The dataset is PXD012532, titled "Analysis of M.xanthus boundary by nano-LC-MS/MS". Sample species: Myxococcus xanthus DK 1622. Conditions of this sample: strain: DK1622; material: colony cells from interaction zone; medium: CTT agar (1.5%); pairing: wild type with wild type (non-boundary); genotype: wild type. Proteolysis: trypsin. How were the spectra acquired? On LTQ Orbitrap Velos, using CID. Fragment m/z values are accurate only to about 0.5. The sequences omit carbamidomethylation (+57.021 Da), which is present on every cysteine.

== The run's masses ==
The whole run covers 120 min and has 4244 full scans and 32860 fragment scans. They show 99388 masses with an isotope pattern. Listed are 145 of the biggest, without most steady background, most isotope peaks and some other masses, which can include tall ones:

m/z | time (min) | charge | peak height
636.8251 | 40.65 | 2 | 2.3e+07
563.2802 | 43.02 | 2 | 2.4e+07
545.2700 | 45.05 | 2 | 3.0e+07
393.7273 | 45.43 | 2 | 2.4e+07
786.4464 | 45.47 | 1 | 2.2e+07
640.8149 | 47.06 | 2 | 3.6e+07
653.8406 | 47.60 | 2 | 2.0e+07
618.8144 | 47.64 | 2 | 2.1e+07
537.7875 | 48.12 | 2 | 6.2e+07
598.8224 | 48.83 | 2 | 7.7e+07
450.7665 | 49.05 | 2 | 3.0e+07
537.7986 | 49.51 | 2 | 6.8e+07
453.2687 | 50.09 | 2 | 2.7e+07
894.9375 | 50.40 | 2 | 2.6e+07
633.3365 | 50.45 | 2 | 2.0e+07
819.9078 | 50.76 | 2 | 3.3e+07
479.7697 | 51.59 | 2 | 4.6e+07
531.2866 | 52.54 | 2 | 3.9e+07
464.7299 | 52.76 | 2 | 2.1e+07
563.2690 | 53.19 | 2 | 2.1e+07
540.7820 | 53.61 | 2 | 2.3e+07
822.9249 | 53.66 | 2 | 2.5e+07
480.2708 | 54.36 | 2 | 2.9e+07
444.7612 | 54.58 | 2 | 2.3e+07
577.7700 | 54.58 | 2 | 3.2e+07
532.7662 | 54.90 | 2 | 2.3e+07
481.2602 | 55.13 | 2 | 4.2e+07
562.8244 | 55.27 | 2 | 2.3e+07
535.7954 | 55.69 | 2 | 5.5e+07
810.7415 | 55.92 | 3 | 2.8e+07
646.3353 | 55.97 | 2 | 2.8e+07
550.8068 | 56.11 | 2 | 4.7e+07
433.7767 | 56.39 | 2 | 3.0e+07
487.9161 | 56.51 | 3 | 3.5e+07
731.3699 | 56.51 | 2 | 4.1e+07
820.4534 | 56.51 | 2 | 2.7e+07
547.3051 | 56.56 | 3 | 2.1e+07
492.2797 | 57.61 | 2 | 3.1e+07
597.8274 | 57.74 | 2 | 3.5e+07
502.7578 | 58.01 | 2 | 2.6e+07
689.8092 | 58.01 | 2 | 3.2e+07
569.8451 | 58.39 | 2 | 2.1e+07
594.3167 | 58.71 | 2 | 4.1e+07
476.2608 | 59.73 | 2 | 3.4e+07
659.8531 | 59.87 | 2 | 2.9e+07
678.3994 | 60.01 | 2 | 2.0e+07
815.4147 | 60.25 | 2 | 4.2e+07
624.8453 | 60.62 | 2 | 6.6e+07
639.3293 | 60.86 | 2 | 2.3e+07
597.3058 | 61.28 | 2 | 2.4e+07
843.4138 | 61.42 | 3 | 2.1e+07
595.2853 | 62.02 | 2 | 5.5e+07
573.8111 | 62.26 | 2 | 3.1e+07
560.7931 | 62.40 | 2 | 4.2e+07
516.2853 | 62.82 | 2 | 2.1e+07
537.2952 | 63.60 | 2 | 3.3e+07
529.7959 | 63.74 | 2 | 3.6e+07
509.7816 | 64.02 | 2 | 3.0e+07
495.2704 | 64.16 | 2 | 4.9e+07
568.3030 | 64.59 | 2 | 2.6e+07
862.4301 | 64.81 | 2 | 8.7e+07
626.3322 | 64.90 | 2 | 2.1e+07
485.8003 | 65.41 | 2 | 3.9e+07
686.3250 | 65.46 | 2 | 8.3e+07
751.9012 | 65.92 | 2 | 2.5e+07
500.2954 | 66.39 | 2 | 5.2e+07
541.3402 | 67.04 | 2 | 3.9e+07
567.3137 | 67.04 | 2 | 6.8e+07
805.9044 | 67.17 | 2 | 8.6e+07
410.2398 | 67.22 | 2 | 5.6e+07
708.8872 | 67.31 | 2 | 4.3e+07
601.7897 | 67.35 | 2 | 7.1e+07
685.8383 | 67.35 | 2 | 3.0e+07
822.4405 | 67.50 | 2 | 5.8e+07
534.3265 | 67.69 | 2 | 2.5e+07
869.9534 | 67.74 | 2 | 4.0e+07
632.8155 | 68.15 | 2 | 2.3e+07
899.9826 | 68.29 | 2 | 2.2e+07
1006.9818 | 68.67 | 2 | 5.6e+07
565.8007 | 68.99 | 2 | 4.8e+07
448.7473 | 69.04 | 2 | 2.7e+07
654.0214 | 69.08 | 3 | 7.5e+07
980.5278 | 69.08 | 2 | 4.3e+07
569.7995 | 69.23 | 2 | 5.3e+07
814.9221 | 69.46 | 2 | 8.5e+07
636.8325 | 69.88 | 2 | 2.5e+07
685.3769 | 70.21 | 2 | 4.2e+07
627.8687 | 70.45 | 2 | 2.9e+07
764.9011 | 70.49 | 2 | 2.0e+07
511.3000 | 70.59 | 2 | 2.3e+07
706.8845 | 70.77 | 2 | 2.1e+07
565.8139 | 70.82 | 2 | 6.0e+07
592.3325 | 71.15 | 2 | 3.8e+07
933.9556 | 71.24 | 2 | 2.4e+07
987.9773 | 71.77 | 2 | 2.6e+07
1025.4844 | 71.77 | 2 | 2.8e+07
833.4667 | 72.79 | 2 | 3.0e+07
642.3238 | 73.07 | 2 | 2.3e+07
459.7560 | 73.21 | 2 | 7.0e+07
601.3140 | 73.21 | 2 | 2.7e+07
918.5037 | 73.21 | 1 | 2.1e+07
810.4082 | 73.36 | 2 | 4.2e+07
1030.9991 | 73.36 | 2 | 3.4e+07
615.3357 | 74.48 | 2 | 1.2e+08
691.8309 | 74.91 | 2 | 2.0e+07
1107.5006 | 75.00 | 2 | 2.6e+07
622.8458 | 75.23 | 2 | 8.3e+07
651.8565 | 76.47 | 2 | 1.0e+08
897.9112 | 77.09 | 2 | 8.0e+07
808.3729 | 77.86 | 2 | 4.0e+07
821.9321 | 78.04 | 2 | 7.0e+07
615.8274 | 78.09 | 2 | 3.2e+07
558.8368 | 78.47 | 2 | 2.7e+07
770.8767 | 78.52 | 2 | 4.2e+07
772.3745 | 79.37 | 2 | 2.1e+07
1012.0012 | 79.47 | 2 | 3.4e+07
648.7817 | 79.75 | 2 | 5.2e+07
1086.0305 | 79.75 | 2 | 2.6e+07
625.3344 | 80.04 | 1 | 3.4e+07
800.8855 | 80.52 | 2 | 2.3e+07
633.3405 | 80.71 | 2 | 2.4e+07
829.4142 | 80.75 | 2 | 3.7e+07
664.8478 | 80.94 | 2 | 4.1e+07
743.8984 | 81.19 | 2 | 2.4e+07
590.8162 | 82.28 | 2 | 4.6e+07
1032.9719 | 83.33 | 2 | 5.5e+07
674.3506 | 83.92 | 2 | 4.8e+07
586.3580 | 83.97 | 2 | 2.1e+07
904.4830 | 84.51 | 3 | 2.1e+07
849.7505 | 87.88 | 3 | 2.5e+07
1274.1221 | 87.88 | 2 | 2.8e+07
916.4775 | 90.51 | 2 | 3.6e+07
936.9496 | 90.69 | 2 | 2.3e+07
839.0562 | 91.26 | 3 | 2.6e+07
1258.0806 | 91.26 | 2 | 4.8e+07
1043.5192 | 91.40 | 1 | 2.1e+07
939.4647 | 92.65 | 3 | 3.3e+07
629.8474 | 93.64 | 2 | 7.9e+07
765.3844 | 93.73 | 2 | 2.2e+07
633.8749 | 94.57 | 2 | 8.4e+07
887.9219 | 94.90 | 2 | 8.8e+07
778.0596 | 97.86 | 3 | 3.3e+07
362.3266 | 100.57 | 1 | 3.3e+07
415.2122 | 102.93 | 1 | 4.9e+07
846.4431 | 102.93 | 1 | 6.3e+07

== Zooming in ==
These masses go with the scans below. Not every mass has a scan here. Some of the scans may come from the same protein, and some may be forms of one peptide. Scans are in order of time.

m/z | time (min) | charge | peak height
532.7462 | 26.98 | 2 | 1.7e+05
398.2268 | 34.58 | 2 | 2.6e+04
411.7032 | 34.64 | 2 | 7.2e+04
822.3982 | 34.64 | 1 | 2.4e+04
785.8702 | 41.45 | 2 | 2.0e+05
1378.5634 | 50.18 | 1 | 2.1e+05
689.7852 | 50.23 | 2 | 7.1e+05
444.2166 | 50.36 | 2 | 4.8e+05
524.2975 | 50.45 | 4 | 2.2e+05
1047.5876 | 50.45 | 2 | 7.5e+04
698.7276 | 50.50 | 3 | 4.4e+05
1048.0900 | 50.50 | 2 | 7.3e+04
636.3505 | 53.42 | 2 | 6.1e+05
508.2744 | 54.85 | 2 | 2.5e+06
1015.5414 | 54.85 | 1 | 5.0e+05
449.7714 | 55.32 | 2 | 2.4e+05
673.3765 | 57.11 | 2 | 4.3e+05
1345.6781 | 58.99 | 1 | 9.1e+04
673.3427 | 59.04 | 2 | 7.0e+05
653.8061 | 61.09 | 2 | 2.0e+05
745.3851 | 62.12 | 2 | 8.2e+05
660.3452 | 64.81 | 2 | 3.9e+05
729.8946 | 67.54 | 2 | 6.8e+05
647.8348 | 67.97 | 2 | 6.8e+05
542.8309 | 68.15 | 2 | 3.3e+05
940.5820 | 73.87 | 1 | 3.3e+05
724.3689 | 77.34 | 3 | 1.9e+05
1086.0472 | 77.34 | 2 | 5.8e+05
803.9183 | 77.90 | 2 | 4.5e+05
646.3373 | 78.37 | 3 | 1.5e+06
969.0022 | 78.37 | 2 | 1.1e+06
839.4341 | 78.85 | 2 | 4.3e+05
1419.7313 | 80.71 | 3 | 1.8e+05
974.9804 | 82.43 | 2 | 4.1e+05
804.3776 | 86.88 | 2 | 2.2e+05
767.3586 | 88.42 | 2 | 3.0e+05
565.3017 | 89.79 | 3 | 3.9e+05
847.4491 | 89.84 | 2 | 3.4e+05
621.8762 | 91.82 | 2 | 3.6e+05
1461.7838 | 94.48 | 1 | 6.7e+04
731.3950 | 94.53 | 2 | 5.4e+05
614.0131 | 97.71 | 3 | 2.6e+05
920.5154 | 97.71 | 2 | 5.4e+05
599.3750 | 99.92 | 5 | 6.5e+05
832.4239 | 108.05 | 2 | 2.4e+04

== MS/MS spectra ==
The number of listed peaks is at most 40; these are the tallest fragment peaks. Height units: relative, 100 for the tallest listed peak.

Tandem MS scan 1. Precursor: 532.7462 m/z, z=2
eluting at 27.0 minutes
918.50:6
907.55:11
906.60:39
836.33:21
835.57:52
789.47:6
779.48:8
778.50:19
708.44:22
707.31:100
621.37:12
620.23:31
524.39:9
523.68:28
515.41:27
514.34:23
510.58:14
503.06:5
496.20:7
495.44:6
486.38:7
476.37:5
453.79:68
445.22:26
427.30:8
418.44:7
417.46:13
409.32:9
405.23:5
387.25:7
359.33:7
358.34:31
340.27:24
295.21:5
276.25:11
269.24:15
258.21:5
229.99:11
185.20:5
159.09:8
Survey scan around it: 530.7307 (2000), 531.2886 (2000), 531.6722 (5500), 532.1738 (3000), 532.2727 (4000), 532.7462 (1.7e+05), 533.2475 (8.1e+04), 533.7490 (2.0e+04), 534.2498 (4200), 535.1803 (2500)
What each peak is: 276.25: y2 +EK, 405.23: y3 +E, 476.37: y4 +A, 620.23: y6 +SG, 707.31: y7 +S, 778.50: y8 +A, 835.57: y9 +G, 906.60: y10 +A, 453.79: y10²⁺, 159.09: b2 +SA, 229.99: b3 +A, 358.34: b5 +GA, 445.22: b6 +S, 789.47: b10, 918.50: b11 +E, 258.21: y2-H2O, 387.25: y3-H2O, 409.32: y9-H2O²⁺, 269.24: b4-H2O, 340.27: b5-H2O, 427.30: b6-H2O, 514.34: b7-H2O, 523.68: precursor-H2O²⁺, 359.33: b5 isotope, 621.37: y6 isotope, 708.44: y7 isotope, 779.48: y8 isotope, 907.55: y10 isotope
Possible identities:
1. SAAGASSGAEEK (almost certain, 99%)
From: Translation initiation factor IF-3 (infC, Q1DES4)

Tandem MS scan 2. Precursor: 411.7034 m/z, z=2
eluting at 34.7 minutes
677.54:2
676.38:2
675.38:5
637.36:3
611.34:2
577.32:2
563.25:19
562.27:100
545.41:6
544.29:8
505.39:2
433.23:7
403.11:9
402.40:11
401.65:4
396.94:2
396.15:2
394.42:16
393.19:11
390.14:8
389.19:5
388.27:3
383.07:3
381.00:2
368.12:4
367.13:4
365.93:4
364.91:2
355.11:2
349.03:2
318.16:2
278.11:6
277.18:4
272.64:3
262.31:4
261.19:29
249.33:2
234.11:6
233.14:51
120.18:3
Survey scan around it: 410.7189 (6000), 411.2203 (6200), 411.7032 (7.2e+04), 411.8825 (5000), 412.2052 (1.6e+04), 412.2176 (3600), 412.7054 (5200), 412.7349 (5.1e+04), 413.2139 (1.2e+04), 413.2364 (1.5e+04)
What each peak is: 318.16: y3 +GNK, 433.23: y4 +D, 562.27: y5 +E, 675.38: y6 +I, 390.14: b3 +FIE, 505.39: b4 +D, 233.14: a2, 261.19: y2 or b2, 402.40: precursor-H2O²⁺, 563.25: y5 isotope
Possible identities:
1. FIEDGNK (almost certain, 99%)
From: Translation initiation factor IF-3 (infC, Q1DES4)

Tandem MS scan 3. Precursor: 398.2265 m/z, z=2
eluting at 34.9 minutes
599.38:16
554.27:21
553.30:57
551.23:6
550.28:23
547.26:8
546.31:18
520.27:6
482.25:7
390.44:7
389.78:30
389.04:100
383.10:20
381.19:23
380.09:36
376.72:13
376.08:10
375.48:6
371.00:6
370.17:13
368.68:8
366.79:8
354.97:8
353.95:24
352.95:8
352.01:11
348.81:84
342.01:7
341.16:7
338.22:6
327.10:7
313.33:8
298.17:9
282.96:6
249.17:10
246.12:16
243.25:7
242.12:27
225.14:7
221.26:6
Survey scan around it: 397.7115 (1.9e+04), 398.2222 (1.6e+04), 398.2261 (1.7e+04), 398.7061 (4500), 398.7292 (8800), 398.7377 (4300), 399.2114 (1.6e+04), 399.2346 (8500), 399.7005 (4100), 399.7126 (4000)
What each peak is: 246.12: y2 +AR, 553.30: y5 +HLG, 380.09: b3 +LEH, 550.28: b5 +LG, 225.14: b2-H2O, 352.01: a3, 389.04: precursor-H2O²⁺, 551.23: b5 isotope, 554.27: y5 isotope
Possible identities:
1. LEHLGAR (less likely, 35%)
2. LEAGLHR (less likely, 15%)
3. IEVHAAR (less likely, 5%)
Another sequence also explains some of the peaks.
From: Uncharacterized protein (MXAN_2595, Q1D959), if the peptide is right

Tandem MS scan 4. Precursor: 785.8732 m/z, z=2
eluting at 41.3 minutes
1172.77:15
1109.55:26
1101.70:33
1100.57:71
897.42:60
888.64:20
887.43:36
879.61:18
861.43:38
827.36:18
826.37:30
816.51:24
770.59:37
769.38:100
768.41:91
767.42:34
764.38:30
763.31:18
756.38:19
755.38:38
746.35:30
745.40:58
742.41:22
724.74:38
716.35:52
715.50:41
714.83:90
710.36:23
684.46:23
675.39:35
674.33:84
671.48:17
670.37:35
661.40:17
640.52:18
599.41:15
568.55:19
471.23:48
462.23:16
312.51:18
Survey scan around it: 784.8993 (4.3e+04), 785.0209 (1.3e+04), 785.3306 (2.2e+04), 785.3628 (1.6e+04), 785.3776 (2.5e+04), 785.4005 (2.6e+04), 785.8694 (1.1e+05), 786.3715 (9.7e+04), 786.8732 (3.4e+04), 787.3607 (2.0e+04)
What each peak is: 462.23: y5, 661.40: y7 +AQ, 861.43: y9 +AE, 1100.57: y12 +PAA, 471.23: b5, 710.36: b8 +PAA, 1109.55: b12, 763.31: b9-H2O, 764.38: b9-NH3, 1101.70: y12 isotope
Possible identities:
1. EAQAAPAAAEAQSPTAS (less likely, 30%)
From: Translation initiation factor IF-3 (infC, Q1DES4), if the peptide is right

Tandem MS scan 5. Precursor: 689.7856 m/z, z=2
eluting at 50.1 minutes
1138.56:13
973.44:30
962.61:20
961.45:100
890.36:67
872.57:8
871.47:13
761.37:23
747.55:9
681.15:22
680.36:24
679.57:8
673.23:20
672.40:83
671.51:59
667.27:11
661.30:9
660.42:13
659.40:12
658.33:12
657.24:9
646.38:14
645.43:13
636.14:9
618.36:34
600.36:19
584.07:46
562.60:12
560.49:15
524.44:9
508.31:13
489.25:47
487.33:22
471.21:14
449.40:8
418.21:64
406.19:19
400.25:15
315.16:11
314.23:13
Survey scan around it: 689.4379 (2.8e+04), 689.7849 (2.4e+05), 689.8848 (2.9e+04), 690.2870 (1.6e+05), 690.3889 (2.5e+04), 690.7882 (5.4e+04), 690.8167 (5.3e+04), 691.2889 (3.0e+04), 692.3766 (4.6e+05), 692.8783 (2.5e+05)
What each peak is: 418.21: y5, 489.25: y6 +A, 618.36: y7 +E, 973.44: y10 +PEE, 406.19: b3 +FEE, 761.37: b6 +PEE, 890.36: b7 +E, 961.45: b8 +A, 400.25: y5-H2O, 471.21: y6-H2O, 962.61: b8 isotope
Possible identities:
1. FEEPEEEAPASGS (highly likely, 90%)
From: Transcription elongation factor GreA (greA, Q1D6X1)

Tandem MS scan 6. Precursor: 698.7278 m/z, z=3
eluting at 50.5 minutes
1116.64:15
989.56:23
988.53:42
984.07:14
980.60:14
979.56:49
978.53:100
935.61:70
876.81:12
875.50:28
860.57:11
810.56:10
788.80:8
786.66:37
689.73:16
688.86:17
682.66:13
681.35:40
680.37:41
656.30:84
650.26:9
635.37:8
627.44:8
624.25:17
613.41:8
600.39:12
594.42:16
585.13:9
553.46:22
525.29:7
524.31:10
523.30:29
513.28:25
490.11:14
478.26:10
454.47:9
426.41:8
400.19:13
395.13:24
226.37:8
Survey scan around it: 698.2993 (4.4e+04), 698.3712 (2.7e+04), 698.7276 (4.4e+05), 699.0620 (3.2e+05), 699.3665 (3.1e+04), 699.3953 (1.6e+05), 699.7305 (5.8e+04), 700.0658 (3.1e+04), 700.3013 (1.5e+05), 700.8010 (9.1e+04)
What each peak is: 400.19: y3 +QPR, 600.39: y5 +AE, 810.56: y7 +LP, 978.53: y9 +PA, 786.66: y15²⁺, 656.30: y19³⁺, 523.30: b5, 988.53: b10, 1116.64: b11 +K, 680.37: y6-NH3 or y13-H2O²⁺, 524.31: b5 isotope, 979.56: y9 isotope, 989.56: b10 isotope
Possible identities:
1. KPPTVPPAAEKPALPAEQPR (highly likely, 90%)
From: Signal recognition particle receptor FtsY (ftsY, Q1D0F1)

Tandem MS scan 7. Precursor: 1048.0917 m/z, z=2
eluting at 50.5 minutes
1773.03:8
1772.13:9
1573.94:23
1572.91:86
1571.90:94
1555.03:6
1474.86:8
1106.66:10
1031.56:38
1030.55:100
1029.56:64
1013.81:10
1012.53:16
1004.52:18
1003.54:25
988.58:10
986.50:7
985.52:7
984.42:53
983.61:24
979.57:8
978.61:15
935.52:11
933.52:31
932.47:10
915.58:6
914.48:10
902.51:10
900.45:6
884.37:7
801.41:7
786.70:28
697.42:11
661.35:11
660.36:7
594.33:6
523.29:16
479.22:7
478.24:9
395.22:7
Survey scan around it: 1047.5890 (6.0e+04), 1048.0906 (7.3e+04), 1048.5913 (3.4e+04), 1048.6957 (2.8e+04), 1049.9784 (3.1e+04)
What each peak is: 697.42: y6, 978.61: y9 +PAL, 1106.66: y10 +K, 1474.86: y14, 1571.90: y15 +P, 786.70: y15²⁺, 1772.13: y17 +TV, 983.61: y19²⁺ +PP, 523.29: b5, 988.58: b10, 1555.03: y15-NH3, 979.57: y9 isotope, 1572.91: y15 isotope, 1773.03: y17 isotope
Possible identities:
1. KPPTVPPAAEKPALPAEQPR selected as M+1 (highly likely, 90%)
From: Signal recognition particle receptor FtsY (ftsY, Q1D0F1)

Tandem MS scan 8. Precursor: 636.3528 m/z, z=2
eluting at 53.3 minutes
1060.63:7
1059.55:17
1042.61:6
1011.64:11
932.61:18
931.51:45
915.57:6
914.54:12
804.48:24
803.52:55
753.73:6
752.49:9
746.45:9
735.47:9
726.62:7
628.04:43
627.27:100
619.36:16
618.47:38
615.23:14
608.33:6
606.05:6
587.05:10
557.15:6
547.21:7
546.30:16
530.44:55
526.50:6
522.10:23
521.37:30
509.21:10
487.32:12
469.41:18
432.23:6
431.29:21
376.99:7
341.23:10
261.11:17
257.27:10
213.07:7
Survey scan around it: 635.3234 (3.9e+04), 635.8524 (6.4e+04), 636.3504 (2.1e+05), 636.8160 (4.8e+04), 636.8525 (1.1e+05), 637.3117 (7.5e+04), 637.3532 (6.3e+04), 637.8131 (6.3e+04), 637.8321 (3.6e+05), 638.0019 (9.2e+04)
What each peak is: 261.11: y3 +GGK, 431.29: y5 +GL, 546.30: y6 +D, 746.45: y8 +LS, 803.52: y9 +G, 931.51: y10 +Q, 1059.55: y11 +Q, 530.44: y11²⁺, 587.05: y12²⁺ +L, 213.07: b2 +VL, 341.23: b3 +Q, 469.41: b4 +Q, 526.50: b5 +G, 726.62: b7 +LS, 1011.64: b10 +DGL, 914.54: y10-NH3, 1042.61: y11-NH3, 521.37: y11-H2O²⁺, 509.21: b5-NH3, 627.27: precursor-H2O²⁺, 432.23: y5 isotope, 547.21: y6 isotope, 804.48: y9 isotope, 915.57: y10-NH3 isotope, 932.61: y10 isotope, 1060.63: y11 isotope
Possible identities:
1. VLQQGLSDGLGGK (almost certain, 99%)
From: Peptidyl-prolyl cis-trans isomerase (MXAN_3584, Q1D6E9)

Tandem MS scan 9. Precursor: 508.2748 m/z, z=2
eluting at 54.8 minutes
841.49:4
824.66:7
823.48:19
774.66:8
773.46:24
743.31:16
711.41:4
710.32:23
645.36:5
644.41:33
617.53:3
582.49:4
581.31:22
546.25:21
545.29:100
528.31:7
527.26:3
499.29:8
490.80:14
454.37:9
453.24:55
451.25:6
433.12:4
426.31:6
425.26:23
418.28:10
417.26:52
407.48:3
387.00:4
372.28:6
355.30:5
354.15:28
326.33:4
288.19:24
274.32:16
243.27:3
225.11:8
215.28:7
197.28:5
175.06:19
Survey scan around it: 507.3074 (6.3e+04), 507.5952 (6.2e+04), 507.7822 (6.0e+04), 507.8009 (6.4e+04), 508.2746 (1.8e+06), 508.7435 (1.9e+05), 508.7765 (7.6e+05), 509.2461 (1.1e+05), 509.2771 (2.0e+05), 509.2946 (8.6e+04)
What each peak is: 175.06: y1 +R, 288.19: y2 +I, 417.26: y3 +E, 545.29: y4 +Q, 644.41: y5 +V, 773.46: y6 +E, 243.27: b2 +EL, 372.28: b3 +E, 841.49: b7, 527.26: y4-H2O, 528.31: y4-NH3, 225.11: b2-H2O, 354.15: b3-H2O, 453.24: b4-H2O, 581.31: b5-H2O, 710.32: b6-H2O, 823.48: b7-H2O, 215.28: a2, 499.29: precursor-H2O²⁺, 355.30: b3-H2O isotope, 418.28: y3 isotope, 454.37: b4-H2O isotope, 546.25: y4 isotope, 582.49: b5-H2O isotope, 645.36: y5 isotope, 774.66: y6 isotope, 824.66: b7-H2O isotope
Possible identities:
1. ELEVQEIR (almost certain, 99%)
From: Transcription elongation factor GreA (greA, Q1D6X1)

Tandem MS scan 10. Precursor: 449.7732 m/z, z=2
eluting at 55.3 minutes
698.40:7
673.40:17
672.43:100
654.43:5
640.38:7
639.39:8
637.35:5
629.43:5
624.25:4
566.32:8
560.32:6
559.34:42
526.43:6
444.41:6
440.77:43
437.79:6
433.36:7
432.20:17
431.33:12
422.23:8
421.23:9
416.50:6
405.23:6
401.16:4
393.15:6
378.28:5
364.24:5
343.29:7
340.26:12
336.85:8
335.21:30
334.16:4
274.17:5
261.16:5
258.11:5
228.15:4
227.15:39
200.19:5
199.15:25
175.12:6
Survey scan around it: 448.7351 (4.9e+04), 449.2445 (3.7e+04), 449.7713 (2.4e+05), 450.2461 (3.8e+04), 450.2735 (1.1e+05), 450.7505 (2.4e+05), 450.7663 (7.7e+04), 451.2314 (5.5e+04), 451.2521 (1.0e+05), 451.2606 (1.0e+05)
What each peak is: 175.12: y1 +R, 343.29: y3 +PA, 444.41: y4 +T, 559.34: y5 +D, 672.43: y6 +L, 336.85: y6²⁺, 227.15: b2 +LL, 340.26: b3 +L, 654.43: y6-H2O, 199.15: a2, 440.77: precursor-H2O²⁺, 560.32: y5 isotope, 673.40: y6 isotope
Possible identities:
1. LLLDTPAR (almost certain, 99%)
From: Lipoprotein (MXAN_5737, Q1D0E9)

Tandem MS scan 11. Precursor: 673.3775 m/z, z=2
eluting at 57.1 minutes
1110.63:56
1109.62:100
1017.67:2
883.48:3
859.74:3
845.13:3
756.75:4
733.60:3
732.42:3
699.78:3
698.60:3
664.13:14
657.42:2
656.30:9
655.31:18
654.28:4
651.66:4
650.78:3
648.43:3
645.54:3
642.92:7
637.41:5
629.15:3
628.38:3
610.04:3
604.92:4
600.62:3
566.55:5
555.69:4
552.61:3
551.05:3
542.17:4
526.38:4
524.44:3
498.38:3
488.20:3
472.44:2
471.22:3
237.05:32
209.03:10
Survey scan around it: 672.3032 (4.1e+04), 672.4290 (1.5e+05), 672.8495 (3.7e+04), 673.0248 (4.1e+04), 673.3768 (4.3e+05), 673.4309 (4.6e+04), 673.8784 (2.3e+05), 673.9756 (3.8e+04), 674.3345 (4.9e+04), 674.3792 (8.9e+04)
What each peak is: 488.20: y4, 698.60: y6 +PL, 883.48: y8 +GQ, 1109.62: y10 +PE, 604.92: y11²⁺ +V, 237.05: b2 +HV, 648.43: b6, 471.22: y4-NH3, 209.03: a2, 664.13: precursor-H2O²⁺, 1110.63: y10 isotope
Possible identities:
1. HVPEGQPLELVK (highly likely, 85%)
From: Peptide methionine sulfoxide reductase MsrB (msrB, Q1D9V3)

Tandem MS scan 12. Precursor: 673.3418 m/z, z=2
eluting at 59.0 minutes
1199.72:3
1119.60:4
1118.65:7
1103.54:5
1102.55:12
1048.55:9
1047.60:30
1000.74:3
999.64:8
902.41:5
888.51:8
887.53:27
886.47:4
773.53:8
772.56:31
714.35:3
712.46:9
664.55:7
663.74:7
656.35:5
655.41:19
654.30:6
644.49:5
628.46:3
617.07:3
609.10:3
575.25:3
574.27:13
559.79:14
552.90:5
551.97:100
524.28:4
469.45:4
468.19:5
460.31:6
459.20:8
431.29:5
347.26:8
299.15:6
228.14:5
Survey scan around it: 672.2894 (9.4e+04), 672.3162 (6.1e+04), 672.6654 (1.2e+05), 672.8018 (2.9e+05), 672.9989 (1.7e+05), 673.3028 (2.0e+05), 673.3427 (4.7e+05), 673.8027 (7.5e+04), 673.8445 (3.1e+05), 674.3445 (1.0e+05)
What each peak is: 347.26: y3 +SIK, 460.31: y4 +L, 772.56: y7 +PSQ, 887.53: y8 +D, 1047.60: y9 +C, 524.28: y9²⁺, 1118.65: y10 +A, 559.79: y10²⁺, 228.14: b3 +GGI, 299.15: b4 +A, 459.20: b5 +C, 574.27: b6 +D, 886.47: b9 +PSQ, 999.64: b10 +L, 1199.72: b12 +SI, 654.30: b7-NH3, 431.29: a5, 664.55: precursor-H2O²⁺, 575.25: b6 isotope, 773.53: y7 isotope, 888.51: y8 isotope, 1000.74: b10 isotope, 1048.55: y9 isotope, 1119.60: y10 isotope
Possible identities:
1. GGIACDPSQLSIK (almost certain, 99%)
From: Glutamate dehydrogenase (gdhA, Q1D013)

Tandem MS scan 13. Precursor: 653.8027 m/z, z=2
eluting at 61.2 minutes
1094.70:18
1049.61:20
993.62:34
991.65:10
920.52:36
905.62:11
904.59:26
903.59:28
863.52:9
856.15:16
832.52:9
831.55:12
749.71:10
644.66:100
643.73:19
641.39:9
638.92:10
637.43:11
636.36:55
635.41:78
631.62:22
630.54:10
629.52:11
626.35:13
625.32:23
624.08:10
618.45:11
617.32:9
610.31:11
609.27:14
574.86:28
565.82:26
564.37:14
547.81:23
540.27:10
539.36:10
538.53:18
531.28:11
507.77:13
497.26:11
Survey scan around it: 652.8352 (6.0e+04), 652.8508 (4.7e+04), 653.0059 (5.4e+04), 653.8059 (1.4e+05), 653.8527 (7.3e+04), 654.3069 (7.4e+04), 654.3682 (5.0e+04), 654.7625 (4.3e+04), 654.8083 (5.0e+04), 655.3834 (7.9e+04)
What each peak is: 863.52: y6, 920.52: y7 +G, 1049.61: y8 +E, 574.86: y9²⁺ +V, 644.66: precursor-H2O²⁺
Possible identities:
1. SAVEGTNYYFR (almost certain, 98%)
From: Glutamate dehydrogenase (gdhA, Q1D013)

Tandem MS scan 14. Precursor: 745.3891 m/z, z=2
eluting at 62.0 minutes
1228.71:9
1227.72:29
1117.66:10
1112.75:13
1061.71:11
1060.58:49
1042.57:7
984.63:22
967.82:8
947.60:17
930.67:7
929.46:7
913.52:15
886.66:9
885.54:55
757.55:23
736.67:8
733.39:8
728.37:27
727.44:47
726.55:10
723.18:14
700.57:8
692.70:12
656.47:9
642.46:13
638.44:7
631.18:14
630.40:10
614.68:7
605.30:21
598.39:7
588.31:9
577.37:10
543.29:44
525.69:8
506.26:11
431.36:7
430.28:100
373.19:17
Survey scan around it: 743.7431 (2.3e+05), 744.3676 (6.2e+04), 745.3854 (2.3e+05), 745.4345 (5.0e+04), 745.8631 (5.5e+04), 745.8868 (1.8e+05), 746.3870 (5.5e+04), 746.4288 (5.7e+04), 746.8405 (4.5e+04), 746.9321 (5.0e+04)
What each peak is: 373.19: y3 +PTR, 430.28: y4 +G, 543.29: y5 +I, 642.46: y6 +V, 757.55: y7 +D, 885.54: y8 +Q, 984.63: y9 +V, 1112.75: y10 +Q, 1227.72: y11 +D, 614.68: y11²⁺, 506.26: b4, 605.30: b5 +V, 733.39: b6 +Q, 947.60: b8 +DV, 1060.58: b9 +I, 1117.66: b10 +G, 588.31: b5-NH3, 929.46: b8-H2O, 930.67: b8-NH3, 1042.57: b9-H2O, 577.37: a5, 736.67: precursor-H2O²⁺, 431.36: y4 isotope, 886.66: y8 isotope, 1061.71: b9 isotope, 1228.71: y11 isotope
Possible identities:
1. YVDQVQDVIGPTR (almost certain, 99%)
From: Glutamate dehydrogenase (gdhA, Q1D013)

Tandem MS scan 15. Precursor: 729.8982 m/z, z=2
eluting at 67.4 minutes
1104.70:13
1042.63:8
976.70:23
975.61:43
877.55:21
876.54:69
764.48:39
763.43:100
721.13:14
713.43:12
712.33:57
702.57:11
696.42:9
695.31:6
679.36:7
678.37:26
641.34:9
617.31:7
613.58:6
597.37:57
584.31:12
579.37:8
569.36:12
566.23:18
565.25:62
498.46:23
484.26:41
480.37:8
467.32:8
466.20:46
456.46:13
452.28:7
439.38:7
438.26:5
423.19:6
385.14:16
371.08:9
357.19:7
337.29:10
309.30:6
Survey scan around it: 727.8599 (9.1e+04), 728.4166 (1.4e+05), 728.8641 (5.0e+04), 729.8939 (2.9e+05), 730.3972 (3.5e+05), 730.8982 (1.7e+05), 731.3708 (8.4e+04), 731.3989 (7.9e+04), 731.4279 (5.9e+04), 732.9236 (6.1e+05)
What each peak is: 423.19: y3 +IYK, 579.37: y5 +GV, 763.43: y7 +PS, 876.54: y8 +L, 975.61: y9 +V, 1104.70: y10 +E, 484.26: b5, 696.42: b7 +VL, 337.29: b4-H2O, 466.20: b5-H2O, 565.25: b6-H2O, 678.37: b7-H2O, 721.13: precursor-H2O²⁺, 467.32: b5-H2O isotope, 566.23: b6-H2O isotope, 764.48: y7 isotope, 877.55: y8 isotope, 976.70: y9 isotope
Possible identities:
1. EPGAEVLPSGVIYK (almost certain, 99%)
From: Peptidyl-prolyl cis-trans isomerase (MXAN_3584, Q1D6E9)

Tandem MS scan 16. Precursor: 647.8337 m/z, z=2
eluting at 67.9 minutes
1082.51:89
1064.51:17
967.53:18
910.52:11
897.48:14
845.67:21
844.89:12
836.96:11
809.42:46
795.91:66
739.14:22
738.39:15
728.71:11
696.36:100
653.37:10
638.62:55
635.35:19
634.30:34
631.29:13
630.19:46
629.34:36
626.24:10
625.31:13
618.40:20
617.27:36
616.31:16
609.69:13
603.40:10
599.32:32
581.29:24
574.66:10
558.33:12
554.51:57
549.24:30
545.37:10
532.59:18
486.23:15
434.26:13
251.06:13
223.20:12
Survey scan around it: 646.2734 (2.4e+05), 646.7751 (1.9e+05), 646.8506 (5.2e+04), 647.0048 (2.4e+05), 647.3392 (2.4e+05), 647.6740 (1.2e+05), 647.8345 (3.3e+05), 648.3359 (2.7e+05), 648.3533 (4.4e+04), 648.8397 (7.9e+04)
What each peak is: 434.26: y4, 549.24: y5 +D, 696.36: y6 +F, 809.42: y7 +I, 910.52: y8 +T, 967.53: y9 +G, 1082.51: y10 +D, 486.23: b5, 599.32: b6 +I, 1064.51: y10-H2O, 581.29: b6-H2O, 638.62: precursor-H2O²⁺
Possible identities:
1. LVDGTIFDTSAR (almost certain, 99%)
From: Peptidyl-prolyl cis-trans isomerase (MXAN_3584, Q1D6E9)

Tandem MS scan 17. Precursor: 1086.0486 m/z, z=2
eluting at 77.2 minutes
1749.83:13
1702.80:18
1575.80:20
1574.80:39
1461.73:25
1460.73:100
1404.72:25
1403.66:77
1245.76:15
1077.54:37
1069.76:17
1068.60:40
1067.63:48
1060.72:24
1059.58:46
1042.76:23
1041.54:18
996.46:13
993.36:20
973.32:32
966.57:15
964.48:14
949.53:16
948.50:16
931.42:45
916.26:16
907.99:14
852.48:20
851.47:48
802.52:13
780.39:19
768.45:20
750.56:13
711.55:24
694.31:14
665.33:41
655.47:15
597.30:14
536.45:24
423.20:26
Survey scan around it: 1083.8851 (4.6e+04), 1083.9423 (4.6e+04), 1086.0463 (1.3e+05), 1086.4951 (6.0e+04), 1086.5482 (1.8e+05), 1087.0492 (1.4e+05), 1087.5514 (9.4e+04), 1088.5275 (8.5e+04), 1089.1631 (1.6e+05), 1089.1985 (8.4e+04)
What each peak is: 423.20: y3 +FEK, 536.45: y4 +I, 665.33: y5 +E, 780.39: y6 +D, 851.47: y7 +A, 1403.66: y12, 1460.73: y13 +G, 1574.80: y14 +N, 1702.80: y16 +GA, 973.32: y18²⁺ +IE, 597.30: b6, 711.55: b7 +N, 768.45: b8 +G, 966.57: b10 +PT, 694.31: b7-NH3, 750.56: b8-H2O, 948.50: b10-H2O, 949.53: b10-NH3, 852.48: y7 isotope, 1404.72: y12 isotope, 1461.73: y13 isotope, 1575.80: y14 isotope
Possible identities:
1. LIIEGANGPTQPEADEIFEK (almost certain, 99%)
From: Glutamate dehydrogenase (gdhA, Q1D013)

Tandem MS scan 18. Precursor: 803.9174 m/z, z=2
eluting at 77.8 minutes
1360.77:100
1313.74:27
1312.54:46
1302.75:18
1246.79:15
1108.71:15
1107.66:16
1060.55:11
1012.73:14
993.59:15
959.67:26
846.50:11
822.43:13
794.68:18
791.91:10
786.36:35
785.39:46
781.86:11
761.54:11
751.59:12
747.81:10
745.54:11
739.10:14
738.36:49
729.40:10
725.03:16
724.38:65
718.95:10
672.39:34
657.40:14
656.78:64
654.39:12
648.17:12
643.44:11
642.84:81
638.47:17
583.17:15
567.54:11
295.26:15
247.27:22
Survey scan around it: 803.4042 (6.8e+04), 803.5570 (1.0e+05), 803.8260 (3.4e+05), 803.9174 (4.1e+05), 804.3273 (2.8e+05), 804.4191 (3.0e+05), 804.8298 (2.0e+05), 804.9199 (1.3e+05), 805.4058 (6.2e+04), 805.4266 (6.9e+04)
What each peak is: 247.27: y2 +PM, 648.17: y6, 761.54: y7 +L, 745.54: b7, 846.50: b8 +T, 959.67: b9 +L, 1060.55: b10 +T, 1246.79: b12 +DA, 1360.77: b13 +N
Possible identities:
1. VHIQGPLTLTDANPM (almost certain, 99%)
From: Uncharacterized protein (MXAN_2595, Q1D959)

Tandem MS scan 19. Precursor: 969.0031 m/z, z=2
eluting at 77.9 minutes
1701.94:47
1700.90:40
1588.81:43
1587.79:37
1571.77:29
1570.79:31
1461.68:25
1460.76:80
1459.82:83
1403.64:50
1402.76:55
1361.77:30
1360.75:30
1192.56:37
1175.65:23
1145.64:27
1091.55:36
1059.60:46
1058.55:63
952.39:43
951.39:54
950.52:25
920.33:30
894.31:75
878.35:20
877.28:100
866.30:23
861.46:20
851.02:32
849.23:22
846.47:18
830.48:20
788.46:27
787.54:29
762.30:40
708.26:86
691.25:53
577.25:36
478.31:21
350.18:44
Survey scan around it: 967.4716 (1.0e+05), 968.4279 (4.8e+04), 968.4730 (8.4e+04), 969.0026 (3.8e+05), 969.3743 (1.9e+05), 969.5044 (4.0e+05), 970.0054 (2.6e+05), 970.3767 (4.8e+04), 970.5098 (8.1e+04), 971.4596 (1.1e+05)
Compared with scan 18, the neutral mass is about 330.17 Da heavier. Recurring here: that scan's b8 and b13. Shifted by that mass: scan 18's y2 to 577.25 (y5 here), y7 to 1091.55 (y10 here).
What each peak is: 577.25: y5, 691.25: y6 +N, 762.30: y7 +A, 877.28: y8 +D, 1091.55: y10 +LT, 1192.56: y11 +T, 1402.76: y13 +PL, 1459.82: y14 +G, 1587.79: y15 +Q, 1700.90: y16 +I, 851.02: y16²⁺, 350.18: b3 +VHI, 478.31: b4 +Q, 846.47: b8, 1175.65: b11 +LTD, 1360.75: b13 +AN, 1588.81: b15 +PM, 830.48: b16²⁺ +A, 1570.79: b15-H2O or y15-NH3, 878.35: y8 isotope, 1361.77: b13 isotope, 1403.64: y13 isotope, 1460.76: y14 isotope, 1701.94: y16 isotope
Possible identities:
1. VHIQGPLTLTDANPMAMK (almost certain, 99%)
From: Uncharacterized protein (MXAN_2595, Q1D959)

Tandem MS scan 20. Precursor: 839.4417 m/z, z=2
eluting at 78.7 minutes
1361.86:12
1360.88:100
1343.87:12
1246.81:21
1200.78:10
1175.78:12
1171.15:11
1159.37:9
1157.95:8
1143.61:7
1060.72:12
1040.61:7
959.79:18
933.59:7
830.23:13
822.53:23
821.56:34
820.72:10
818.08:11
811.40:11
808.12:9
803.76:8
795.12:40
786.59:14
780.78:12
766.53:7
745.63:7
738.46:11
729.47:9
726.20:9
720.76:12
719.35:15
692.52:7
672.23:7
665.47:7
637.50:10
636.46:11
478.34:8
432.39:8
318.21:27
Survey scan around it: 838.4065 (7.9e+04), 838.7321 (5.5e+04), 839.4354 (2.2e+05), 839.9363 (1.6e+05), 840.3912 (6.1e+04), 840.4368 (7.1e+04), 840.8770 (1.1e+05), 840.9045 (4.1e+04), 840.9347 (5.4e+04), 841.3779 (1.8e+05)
Against scan 18, this peptide measures about 71.05 Da heavier. Recurring here: that scan's b7, b9, b10, b12 and b13. Moved by the same mass: scan 18's y2 to 318.21 (y3 here), y6 to 719.35 (y7 here).
What each peak is: 318.21: y3 +PMA, 432.39: y4 +N, 719.35: y7 +TDA, 933.59: y9 +TL, 1143.61: y11 +PL, 1200.78: y12 +G, 478.34: b4, 745.63: b7 +GPL, 959.79: b9 +TL, 1060.72: b10 +T, 1175.78: b11 +D, 1246.81: b12 +A, 1360.88: b13 +N, 729.47: b14²⁺ +P, 795.12: b15²⁺ +M, 1343.87: b13-NH3, 1361.86: b13 isotope
Possible identities:
1. VHIQGPLTLTDANPMA (almost certain, 99%)
From: Uncharacterized protein (MXAN_2595, Q1D959)

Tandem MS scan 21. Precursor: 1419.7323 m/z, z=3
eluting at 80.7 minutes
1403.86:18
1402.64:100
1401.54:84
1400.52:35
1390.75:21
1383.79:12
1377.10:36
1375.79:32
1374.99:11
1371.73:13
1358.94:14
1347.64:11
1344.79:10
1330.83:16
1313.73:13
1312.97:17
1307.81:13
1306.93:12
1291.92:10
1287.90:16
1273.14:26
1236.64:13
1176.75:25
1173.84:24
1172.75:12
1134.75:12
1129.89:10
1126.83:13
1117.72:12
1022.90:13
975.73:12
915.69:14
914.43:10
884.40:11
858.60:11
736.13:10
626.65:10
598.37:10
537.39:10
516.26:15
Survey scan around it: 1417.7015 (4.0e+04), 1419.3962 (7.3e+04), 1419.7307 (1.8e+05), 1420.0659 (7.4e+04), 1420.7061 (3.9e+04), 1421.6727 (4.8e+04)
What each peak is: none
Possible identities: no peptide assigned

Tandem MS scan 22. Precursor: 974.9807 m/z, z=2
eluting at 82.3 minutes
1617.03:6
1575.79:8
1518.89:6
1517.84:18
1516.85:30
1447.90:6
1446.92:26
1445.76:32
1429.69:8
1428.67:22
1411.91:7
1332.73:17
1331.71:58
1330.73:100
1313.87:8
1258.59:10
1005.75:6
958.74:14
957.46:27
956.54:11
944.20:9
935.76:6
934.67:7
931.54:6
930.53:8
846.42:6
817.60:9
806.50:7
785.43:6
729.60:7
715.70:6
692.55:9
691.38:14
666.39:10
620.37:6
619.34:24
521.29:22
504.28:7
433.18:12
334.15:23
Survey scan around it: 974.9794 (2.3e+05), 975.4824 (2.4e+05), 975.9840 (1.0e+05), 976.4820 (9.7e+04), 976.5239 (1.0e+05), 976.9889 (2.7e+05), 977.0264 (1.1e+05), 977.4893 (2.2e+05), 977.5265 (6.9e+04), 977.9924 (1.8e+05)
What each peak is: 521.29: y4, 691.38: y6 +GI, 806.50: y7 +D, 934.67: y8 +Q, 1005.75: y9 +A, 1330.73: y12 +PNN, 1445.76: y13 +D, 1516.85: y14 +A, 334.15: b2 +FW, 433.18: b3 +V, 619.34: b5 +AD, 1258.59: b11, 1428.67: b13 +GI, 1575.79: b14 +F, 620.37: b5 isotope, 1331.71: y12 isotope, 1429.69: b13 isotope, 1446.92: y13 isotope, 1517.84: y14 isotope
Possible identities:
1. FWVADPNNAQDGIFVQK (almost certain, 99%)
From: Uncharacterized protein (MXAN_2595, Q1D959)

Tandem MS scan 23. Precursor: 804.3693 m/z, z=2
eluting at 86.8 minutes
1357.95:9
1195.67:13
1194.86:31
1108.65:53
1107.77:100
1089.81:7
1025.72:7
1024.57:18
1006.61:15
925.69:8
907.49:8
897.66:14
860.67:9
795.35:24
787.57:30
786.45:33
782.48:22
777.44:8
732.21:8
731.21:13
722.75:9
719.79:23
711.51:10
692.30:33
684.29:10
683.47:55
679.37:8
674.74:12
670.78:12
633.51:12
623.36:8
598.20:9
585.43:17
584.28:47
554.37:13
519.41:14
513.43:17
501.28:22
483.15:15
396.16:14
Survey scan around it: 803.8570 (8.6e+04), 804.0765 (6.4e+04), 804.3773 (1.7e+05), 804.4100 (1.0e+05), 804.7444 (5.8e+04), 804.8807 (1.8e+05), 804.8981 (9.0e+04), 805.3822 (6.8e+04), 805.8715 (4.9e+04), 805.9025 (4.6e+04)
What each peak is: 513.43: y4, 584.28: y5 +A, 683.47: y6 +V, 782.48: y7 +V, 897.66: y8 +D, 1107.77: y10 +PL, 554.37: y10²⁺, 1194.86: y11 +S, 1357.95: y12 +Y, 679.37: y12²⁺, 501.28: b4, 711.51: b6 +PL, 925.69: b8 +DV, 1024.57: b9 +V, 1089.81: y10-H2O, 396.16: b3-H2O, 483.15: b4-H2O, 907.49: b8-H2O, 1006.61: b9-H2O, 598.20: b5 or y11²⁺, 795.35: precursor-H2O²⁺, 585.43: y5 isotope, 684.29: y6 isotope, 1025.72: b9 isotope, 1108.65: y10 isotope, 1195.67: y11 isotope
Possible identities:
1. YSYSPLDVVAWHGN (highly likely, 90%)
From: Homogentisate 1,2-dioxygenase (hmgA, Q1D8L9)

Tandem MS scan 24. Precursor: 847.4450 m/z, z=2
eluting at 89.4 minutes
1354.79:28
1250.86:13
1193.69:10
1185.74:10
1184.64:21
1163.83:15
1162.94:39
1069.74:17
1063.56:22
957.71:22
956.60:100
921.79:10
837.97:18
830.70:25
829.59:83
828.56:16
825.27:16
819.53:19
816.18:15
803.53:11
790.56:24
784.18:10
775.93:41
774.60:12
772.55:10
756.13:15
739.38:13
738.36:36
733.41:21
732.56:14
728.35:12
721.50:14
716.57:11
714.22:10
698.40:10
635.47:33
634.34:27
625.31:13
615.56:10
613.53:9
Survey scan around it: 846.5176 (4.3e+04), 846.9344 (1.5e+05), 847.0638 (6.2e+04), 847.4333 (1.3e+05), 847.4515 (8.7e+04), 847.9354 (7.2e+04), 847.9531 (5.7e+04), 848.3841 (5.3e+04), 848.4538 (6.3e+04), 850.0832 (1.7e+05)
What each peak is: 772.55: y6, 956.60: y8 +PS, 1069.74: y9 +I, 1184.64: y10 +D, 1354.79: y12 +GL, 790.56: y14²⁺ +PQ, 625.31: b6, 738.36: b7 +I, 774.60: b14²⁺, 739.38: b7 isotope, 957.71: y8 isotope, 1185.74: y10 isotope
Possible identities:
1. NPQGLDIPSLFEHVK (almost certain, 99%)
From: Glutamate dehydrogenase (gdhA, Q1D013)

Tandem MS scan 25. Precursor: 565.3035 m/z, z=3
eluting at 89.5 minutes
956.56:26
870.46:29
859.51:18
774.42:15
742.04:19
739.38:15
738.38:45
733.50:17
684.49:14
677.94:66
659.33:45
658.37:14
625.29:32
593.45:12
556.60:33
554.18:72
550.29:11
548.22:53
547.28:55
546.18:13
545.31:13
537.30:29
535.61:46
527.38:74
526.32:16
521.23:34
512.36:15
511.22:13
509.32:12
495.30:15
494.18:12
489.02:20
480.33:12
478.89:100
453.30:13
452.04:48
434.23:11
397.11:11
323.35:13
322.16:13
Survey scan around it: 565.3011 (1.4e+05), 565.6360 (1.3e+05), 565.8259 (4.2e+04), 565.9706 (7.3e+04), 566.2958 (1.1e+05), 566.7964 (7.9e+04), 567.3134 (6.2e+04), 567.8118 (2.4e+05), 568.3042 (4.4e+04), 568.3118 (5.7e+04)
Same neutral mass as scan 24, in a different charge state and at about the same time. Shared peaks include that scan's b6, b7, b14²⁺ and y8.
What each peak is: 512.36: y4, 659.33: y5 +F, 859.51: y7 +SL, 956.56: y8 +P, 478.89: y8²⁺, 535.61: y9²⁺ +I, 677.94: y12²⁺ +GLD, 742.04: y13²⁺ +Q, 527.38: y14³⁺ +P, 397.11: b4, 625.29: b6 +LD, 738.38: b7 +I, 774.42: b14²⁺, 526.32: y9-H2O²⁺, 322.16: b3-H2O, 509.32: b10-H2O²⁺, 495.30: y4-NH3 or y13³⁺, 739.38: b7 isotope
Possible identities:
1. NPQGLDIPSLFEHVK (almost certain, 99%)
From: Glutamate dehydrogenase (gdhA, Q1D013)

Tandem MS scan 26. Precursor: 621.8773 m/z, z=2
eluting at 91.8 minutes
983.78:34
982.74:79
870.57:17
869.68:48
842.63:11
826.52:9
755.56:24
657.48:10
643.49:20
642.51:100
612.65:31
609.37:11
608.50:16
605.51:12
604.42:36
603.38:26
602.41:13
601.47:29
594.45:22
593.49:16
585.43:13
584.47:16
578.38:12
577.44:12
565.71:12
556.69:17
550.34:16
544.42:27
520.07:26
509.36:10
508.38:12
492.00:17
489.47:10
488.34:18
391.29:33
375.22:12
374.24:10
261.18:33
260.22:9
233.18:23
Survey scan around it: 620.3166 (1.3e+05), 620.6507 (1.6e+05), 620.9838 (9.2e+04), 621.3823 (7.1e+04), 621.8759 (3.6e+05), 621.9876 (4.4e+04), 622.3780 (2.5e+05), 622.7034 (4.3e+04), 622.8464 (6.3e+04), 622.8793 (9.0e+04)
What each peak is: 260.22: y2 +LK, 375.22: y3 +D, 642.51: y6 +PVA, 755.56: y7 +L, 869.68: y8 +N, 982.74: y9 +L, 492.00: y9²⁺, 565.71: y10²⁺ +F, 261.18: b2 +LF, 374.24: b3 +L, 488.34: b4 +N, 601.47: b5 +L, 584.47: b5-NH3, 233.18: a2, 612.65: precursor-H2O²⁺, 602.41: b5 isotope, 643.49: y6 isotope, 870.57: y8 isotope, 983.78: y9 isotope
Possible identities:
1. LFLNLPVADLK (almost certain, 99%)
From: Glyoxalase family protein (MXAN_6057, Q1CZI1)

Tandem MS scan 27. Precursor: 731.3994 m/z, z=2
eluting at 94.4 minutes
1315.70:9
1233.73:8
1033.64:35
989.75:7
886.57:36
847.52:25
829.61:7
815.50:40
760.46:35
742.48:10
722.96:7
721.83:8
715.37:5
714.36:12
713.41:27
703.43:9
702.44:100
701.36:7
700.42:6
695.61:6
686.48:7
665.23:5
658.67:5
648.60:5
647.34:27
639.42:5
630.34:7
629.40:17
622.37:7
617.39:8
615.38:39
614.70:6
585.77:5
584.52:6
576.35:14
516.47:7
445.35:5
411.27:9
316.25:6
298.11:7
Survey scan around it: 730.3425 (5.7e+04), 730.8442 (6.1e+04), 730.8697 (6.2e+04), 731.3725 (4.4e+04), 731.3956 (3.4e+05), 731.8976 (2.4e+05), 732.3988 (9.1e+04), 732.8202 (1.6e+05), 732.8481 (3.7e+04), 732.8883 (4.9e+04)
What each peak is: 615.38: y5, 702.44: y6 +S, 815.50: y7 +L, 886.57: y8 +A, 1033.64: y9 +F, 1233.73: y11 +SL, 617.39: y11²⁺, 316.25: b3 +DLS, 576.35: b5 +LF, 647.34: b6 +A, 760.46: b7 +L, 847.52: b8 +S, 1315.70: b12, 298.11: b3-H2O, 411.27: b4-H2O, 629.40: b6-H2O, 742.48: b7-H2O, 829.61: b8-H2O, 630.34: b6-H2O isotope, 703.43: y6 isotope
Possible identities:
1. DLSLFALSPEELK (almost certain, 99%)
From: Peptidyl-prolyl cis-trans isomerase (MXAN_3584, Q1D6E9)

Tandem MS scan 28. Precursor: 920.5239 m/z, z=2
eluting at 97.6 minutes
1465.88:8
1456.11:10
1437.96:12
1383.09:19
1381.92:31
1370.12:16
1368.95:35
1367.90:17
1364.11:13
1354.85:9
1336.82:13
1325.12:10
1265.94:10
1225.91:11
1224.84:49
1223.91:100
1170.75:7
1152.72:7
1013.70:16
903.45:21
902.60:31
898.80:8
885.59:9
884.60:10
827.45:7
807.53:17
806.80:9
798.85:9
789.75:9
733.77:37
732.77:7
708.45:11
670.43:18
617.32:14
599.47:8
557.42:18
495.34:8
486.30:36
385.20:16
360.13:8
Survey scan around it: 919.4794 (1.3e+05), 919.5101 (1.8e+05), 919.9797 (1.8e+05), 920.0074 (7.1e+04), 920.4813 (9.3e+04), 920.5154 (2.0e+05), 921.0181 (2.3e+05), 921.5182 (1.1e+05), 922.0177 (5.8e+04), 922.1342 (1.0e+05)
What each peak is: 385.20: y3 +PLR, 486.30: y4 +T, 557.42: y5 +A, 670.43: y6 +L, 884.60: y8 +TL, 1013.70: y9 +E, 1223.91: y11 +PI, 1381.92: y13 +GT, 798.85: y15²⁺ +DV, 360.13: b3 +IMD, 617.32: b6 +VGT, 827.45: b8 +PI, 1170.75: b11 +ETL, 1354.85: b13 +LA, 789.75: y15-H2O²⁺, 599.47: b6-H2O, 1152.72: b11-H2O, 1336.82: b13-H2O, 1437.96: b14-H2O, 1224.84: y11 isotope, 1383.09: y13 isotope
Possible identities:
1. IMDVGTPIETLLATPLR (highly likely, 90%)
From: Glutamate dehydrogenase (gdhA, Q1D013)

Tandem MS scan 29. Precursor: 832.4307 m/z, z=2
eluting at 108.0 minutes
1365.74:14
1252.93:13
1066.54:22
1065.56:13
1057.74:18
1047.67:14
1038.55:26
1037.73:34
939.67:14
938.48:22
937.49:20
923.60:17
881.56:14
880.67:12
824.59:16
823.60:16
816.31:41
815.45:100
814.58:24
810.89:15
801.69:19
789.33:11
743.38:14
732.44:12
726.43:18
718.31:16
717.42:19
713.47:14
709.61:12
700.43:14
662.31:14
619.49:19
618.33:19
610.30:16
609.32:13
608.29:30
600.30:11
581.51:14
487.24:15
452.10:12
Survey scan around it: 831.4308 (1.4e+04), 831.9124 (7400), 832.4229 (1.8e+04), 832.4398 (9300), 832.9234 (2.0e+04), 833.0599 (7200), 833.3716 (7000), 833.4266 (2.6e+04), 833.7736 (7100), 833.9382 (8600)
What each peak is: 618.33: y5, 717.42: y6 +V, 880.67: y7 +Y, 937.49: y8 +G, 1065.56: y9 +Q, 600.30: y5-H2O, 700.43: y6-NH3, 823.60: precursor-H2O²⁺
Possible identities:
1. GDIVTIQGYVQNNSR (highly likely, 90%)
From: Uncharacterized protein (MXAN_2595, Q1D959)

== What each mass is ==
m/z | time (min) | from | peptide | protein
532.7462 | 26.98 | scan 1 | SAAGASSGAEEK | infC
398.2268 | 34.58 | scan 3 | LEHLGAR (only a guess) | Uncharacterized protein (Q1D959), if the peptide is right
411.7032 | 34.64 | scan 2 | FIEDGNK | infC
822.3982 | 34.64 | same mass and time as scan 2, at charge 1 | FIEDGNK | infC
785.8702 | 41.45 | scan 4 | EAQAAPAAAEAQSPTAS (only a guess) | infC, if the peptide is right
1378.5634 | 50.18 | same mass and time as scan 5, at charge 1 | FEEPEEEAPASGS | greA
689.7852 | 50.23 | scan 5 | FEEPEEEAPASGS | greA
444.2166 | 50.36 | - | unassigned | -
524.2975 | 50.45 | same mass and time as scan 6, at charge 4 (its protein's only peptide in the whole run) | KPPTVPPAAEKPALPAEQPR | ftsY (rests on one peptide)
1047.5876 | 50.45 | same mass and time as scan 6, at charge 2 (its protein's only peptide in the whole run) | KPPTVPPAAEKPALPAEQPR | ftsY (rests on one peptide)
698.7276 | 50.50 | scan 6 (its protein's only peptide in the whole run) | KPPTVPPAAEKPALPAEQPR | ftsY (rests on one peptide)
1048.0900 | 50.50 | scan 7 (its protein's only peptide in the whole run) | KPPTVPPAAEKPALPAEQPR selected as M+1 | ftsY (rests on one peptide)
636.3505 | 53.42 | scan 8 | VLQQGLSDGLGGK | Peptidyl-prolyl cis-trans isomerase (Q1D6E9)
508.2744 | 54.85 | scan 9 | ELEVQEIR | greA
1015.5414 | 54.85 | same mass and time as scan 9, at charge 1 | ELEVQEIR | greA
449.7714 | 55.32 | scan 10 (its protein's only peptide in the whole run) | LLLDTPAR | Lipoprotein (Q1D0E9) (rests on one peptide)
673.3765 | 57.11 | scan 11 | HVPEGQPLELVK | msrB
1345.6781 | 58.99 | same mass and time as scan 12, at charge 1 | GGIACDPSQLSIK | gdhA
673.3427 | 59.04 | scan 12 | GGIACDPSQLSIK | gdhA
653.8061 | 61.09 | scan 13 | SAVEGTNYYFR | gdhA
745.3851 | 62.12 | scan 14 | YVDQVQDVIGPTR | gdhA
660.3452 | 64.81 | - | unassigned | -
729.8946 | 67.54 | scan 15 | EPGAEVLPSGVIYK | Peptidyl-prolyl cis-trans isomerase (Q1D6E9)
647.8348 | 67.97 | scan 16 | LVDGTIFDTSAR | Peptidyl-prolyl cis-trans isomerase (Q1D6E9)
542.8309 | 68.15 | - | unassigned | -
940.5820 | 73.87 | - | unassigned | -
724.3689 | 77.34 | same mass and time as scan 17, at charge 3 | LIIEGANGPTQPEADEIFEK | gdhA
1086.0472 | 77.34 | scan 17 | LIIEGANGPTQPEADEIFEK | gdhA
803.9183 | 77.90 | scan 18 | VHIQGPLTLTDANPM | Uncharacterized protein (Q1D959)
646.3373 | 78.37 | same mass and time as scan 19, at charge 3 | VHIQGPLTLTDANPMAMK | Uncharacterized protein (Q1D959)
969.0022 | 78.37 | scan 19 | VHIQGPLTLTDANPMAMK | Uncharacterized protein (Q1D959)
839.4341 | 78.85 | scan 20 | VHIQGPLTLTDANPMA | Uncharacterized protein (Q1D959)
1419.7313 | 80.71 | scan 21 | unassigned | -
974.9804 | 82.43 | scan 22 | FWVADPNNAQDGIFVQK | Uncharacterized protein (Q1D959)
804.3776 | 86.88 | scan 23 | YSYSPLDVVAWHGN | hmgA
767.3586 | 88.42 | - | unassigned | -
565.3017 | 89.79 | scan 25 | NPQGLDIPSLFEHVK | gdhA
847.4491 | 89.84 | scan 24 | NPQGLDIPSLFEHVK | gdhA
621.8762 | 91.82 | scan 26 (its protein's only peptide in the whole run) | LFLNLPVADLK | Glyoxalase family protein (Q1CZI1) (rests on one peptide)
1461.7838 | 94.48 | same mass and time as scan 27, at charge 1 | DLSLFALSPEELK | Peptidyl-prolyl cis-trans isomerase (Q1D6E9)
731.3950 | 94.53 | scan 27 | DLSLFALSPEELK | Peptidyl-prolyl cis-trans isomerase (Q1D6E9)
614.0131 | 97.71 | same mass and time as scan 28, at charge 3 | IMDVGTPIETLLATPLR | gdhA
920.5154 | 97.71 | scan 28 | IMDVGTPIETLLATPLR | gdhA
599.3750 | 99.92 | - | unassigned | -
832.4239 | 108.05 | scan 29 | GDIVTIQGYVQNNSR | Uncharacterized protein (Q1D959)

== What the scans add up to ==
- Scans 1 and 2: 2 peptides of Translation initiation factor IF-3 (infC, Q1DES4). These scans cover residues 119-125 and 210-221 of its 247 residues. Scan 4 may belong here too.
- Scans 5 and 9: 2 peptides of Transcription elongation factor GreA (greA, Q1D6X1). These scans cover residues 152-172 of its 172 residues.
- Scans 8, 15, 16 and 27: 4 peptides of Peptidyl-prolyl cis-trans isomerase (MXAN_3584, Q1D6E9). These scans cover residues 71-96, 131-144 and 168-179 of its 251 residues.
- Scans 12, 13, 14, 17, 24, 25 and 28: 6 peptides of Glutamate dehydrogenase (gdhA, Q1D013). These scans cover residues 2-12, 17-33, 103-115, 124-136, 244-258 and 306-325 of its 409 residues.
- Scans 18, 19, 20, 22 and 29: 5 peptides of Uncharacterized protein (MXAN_2595, Q1D959). These scans cover residues 115-131, 145-159 and 226-243 of its 370 residues. Scan 3 may belong here too.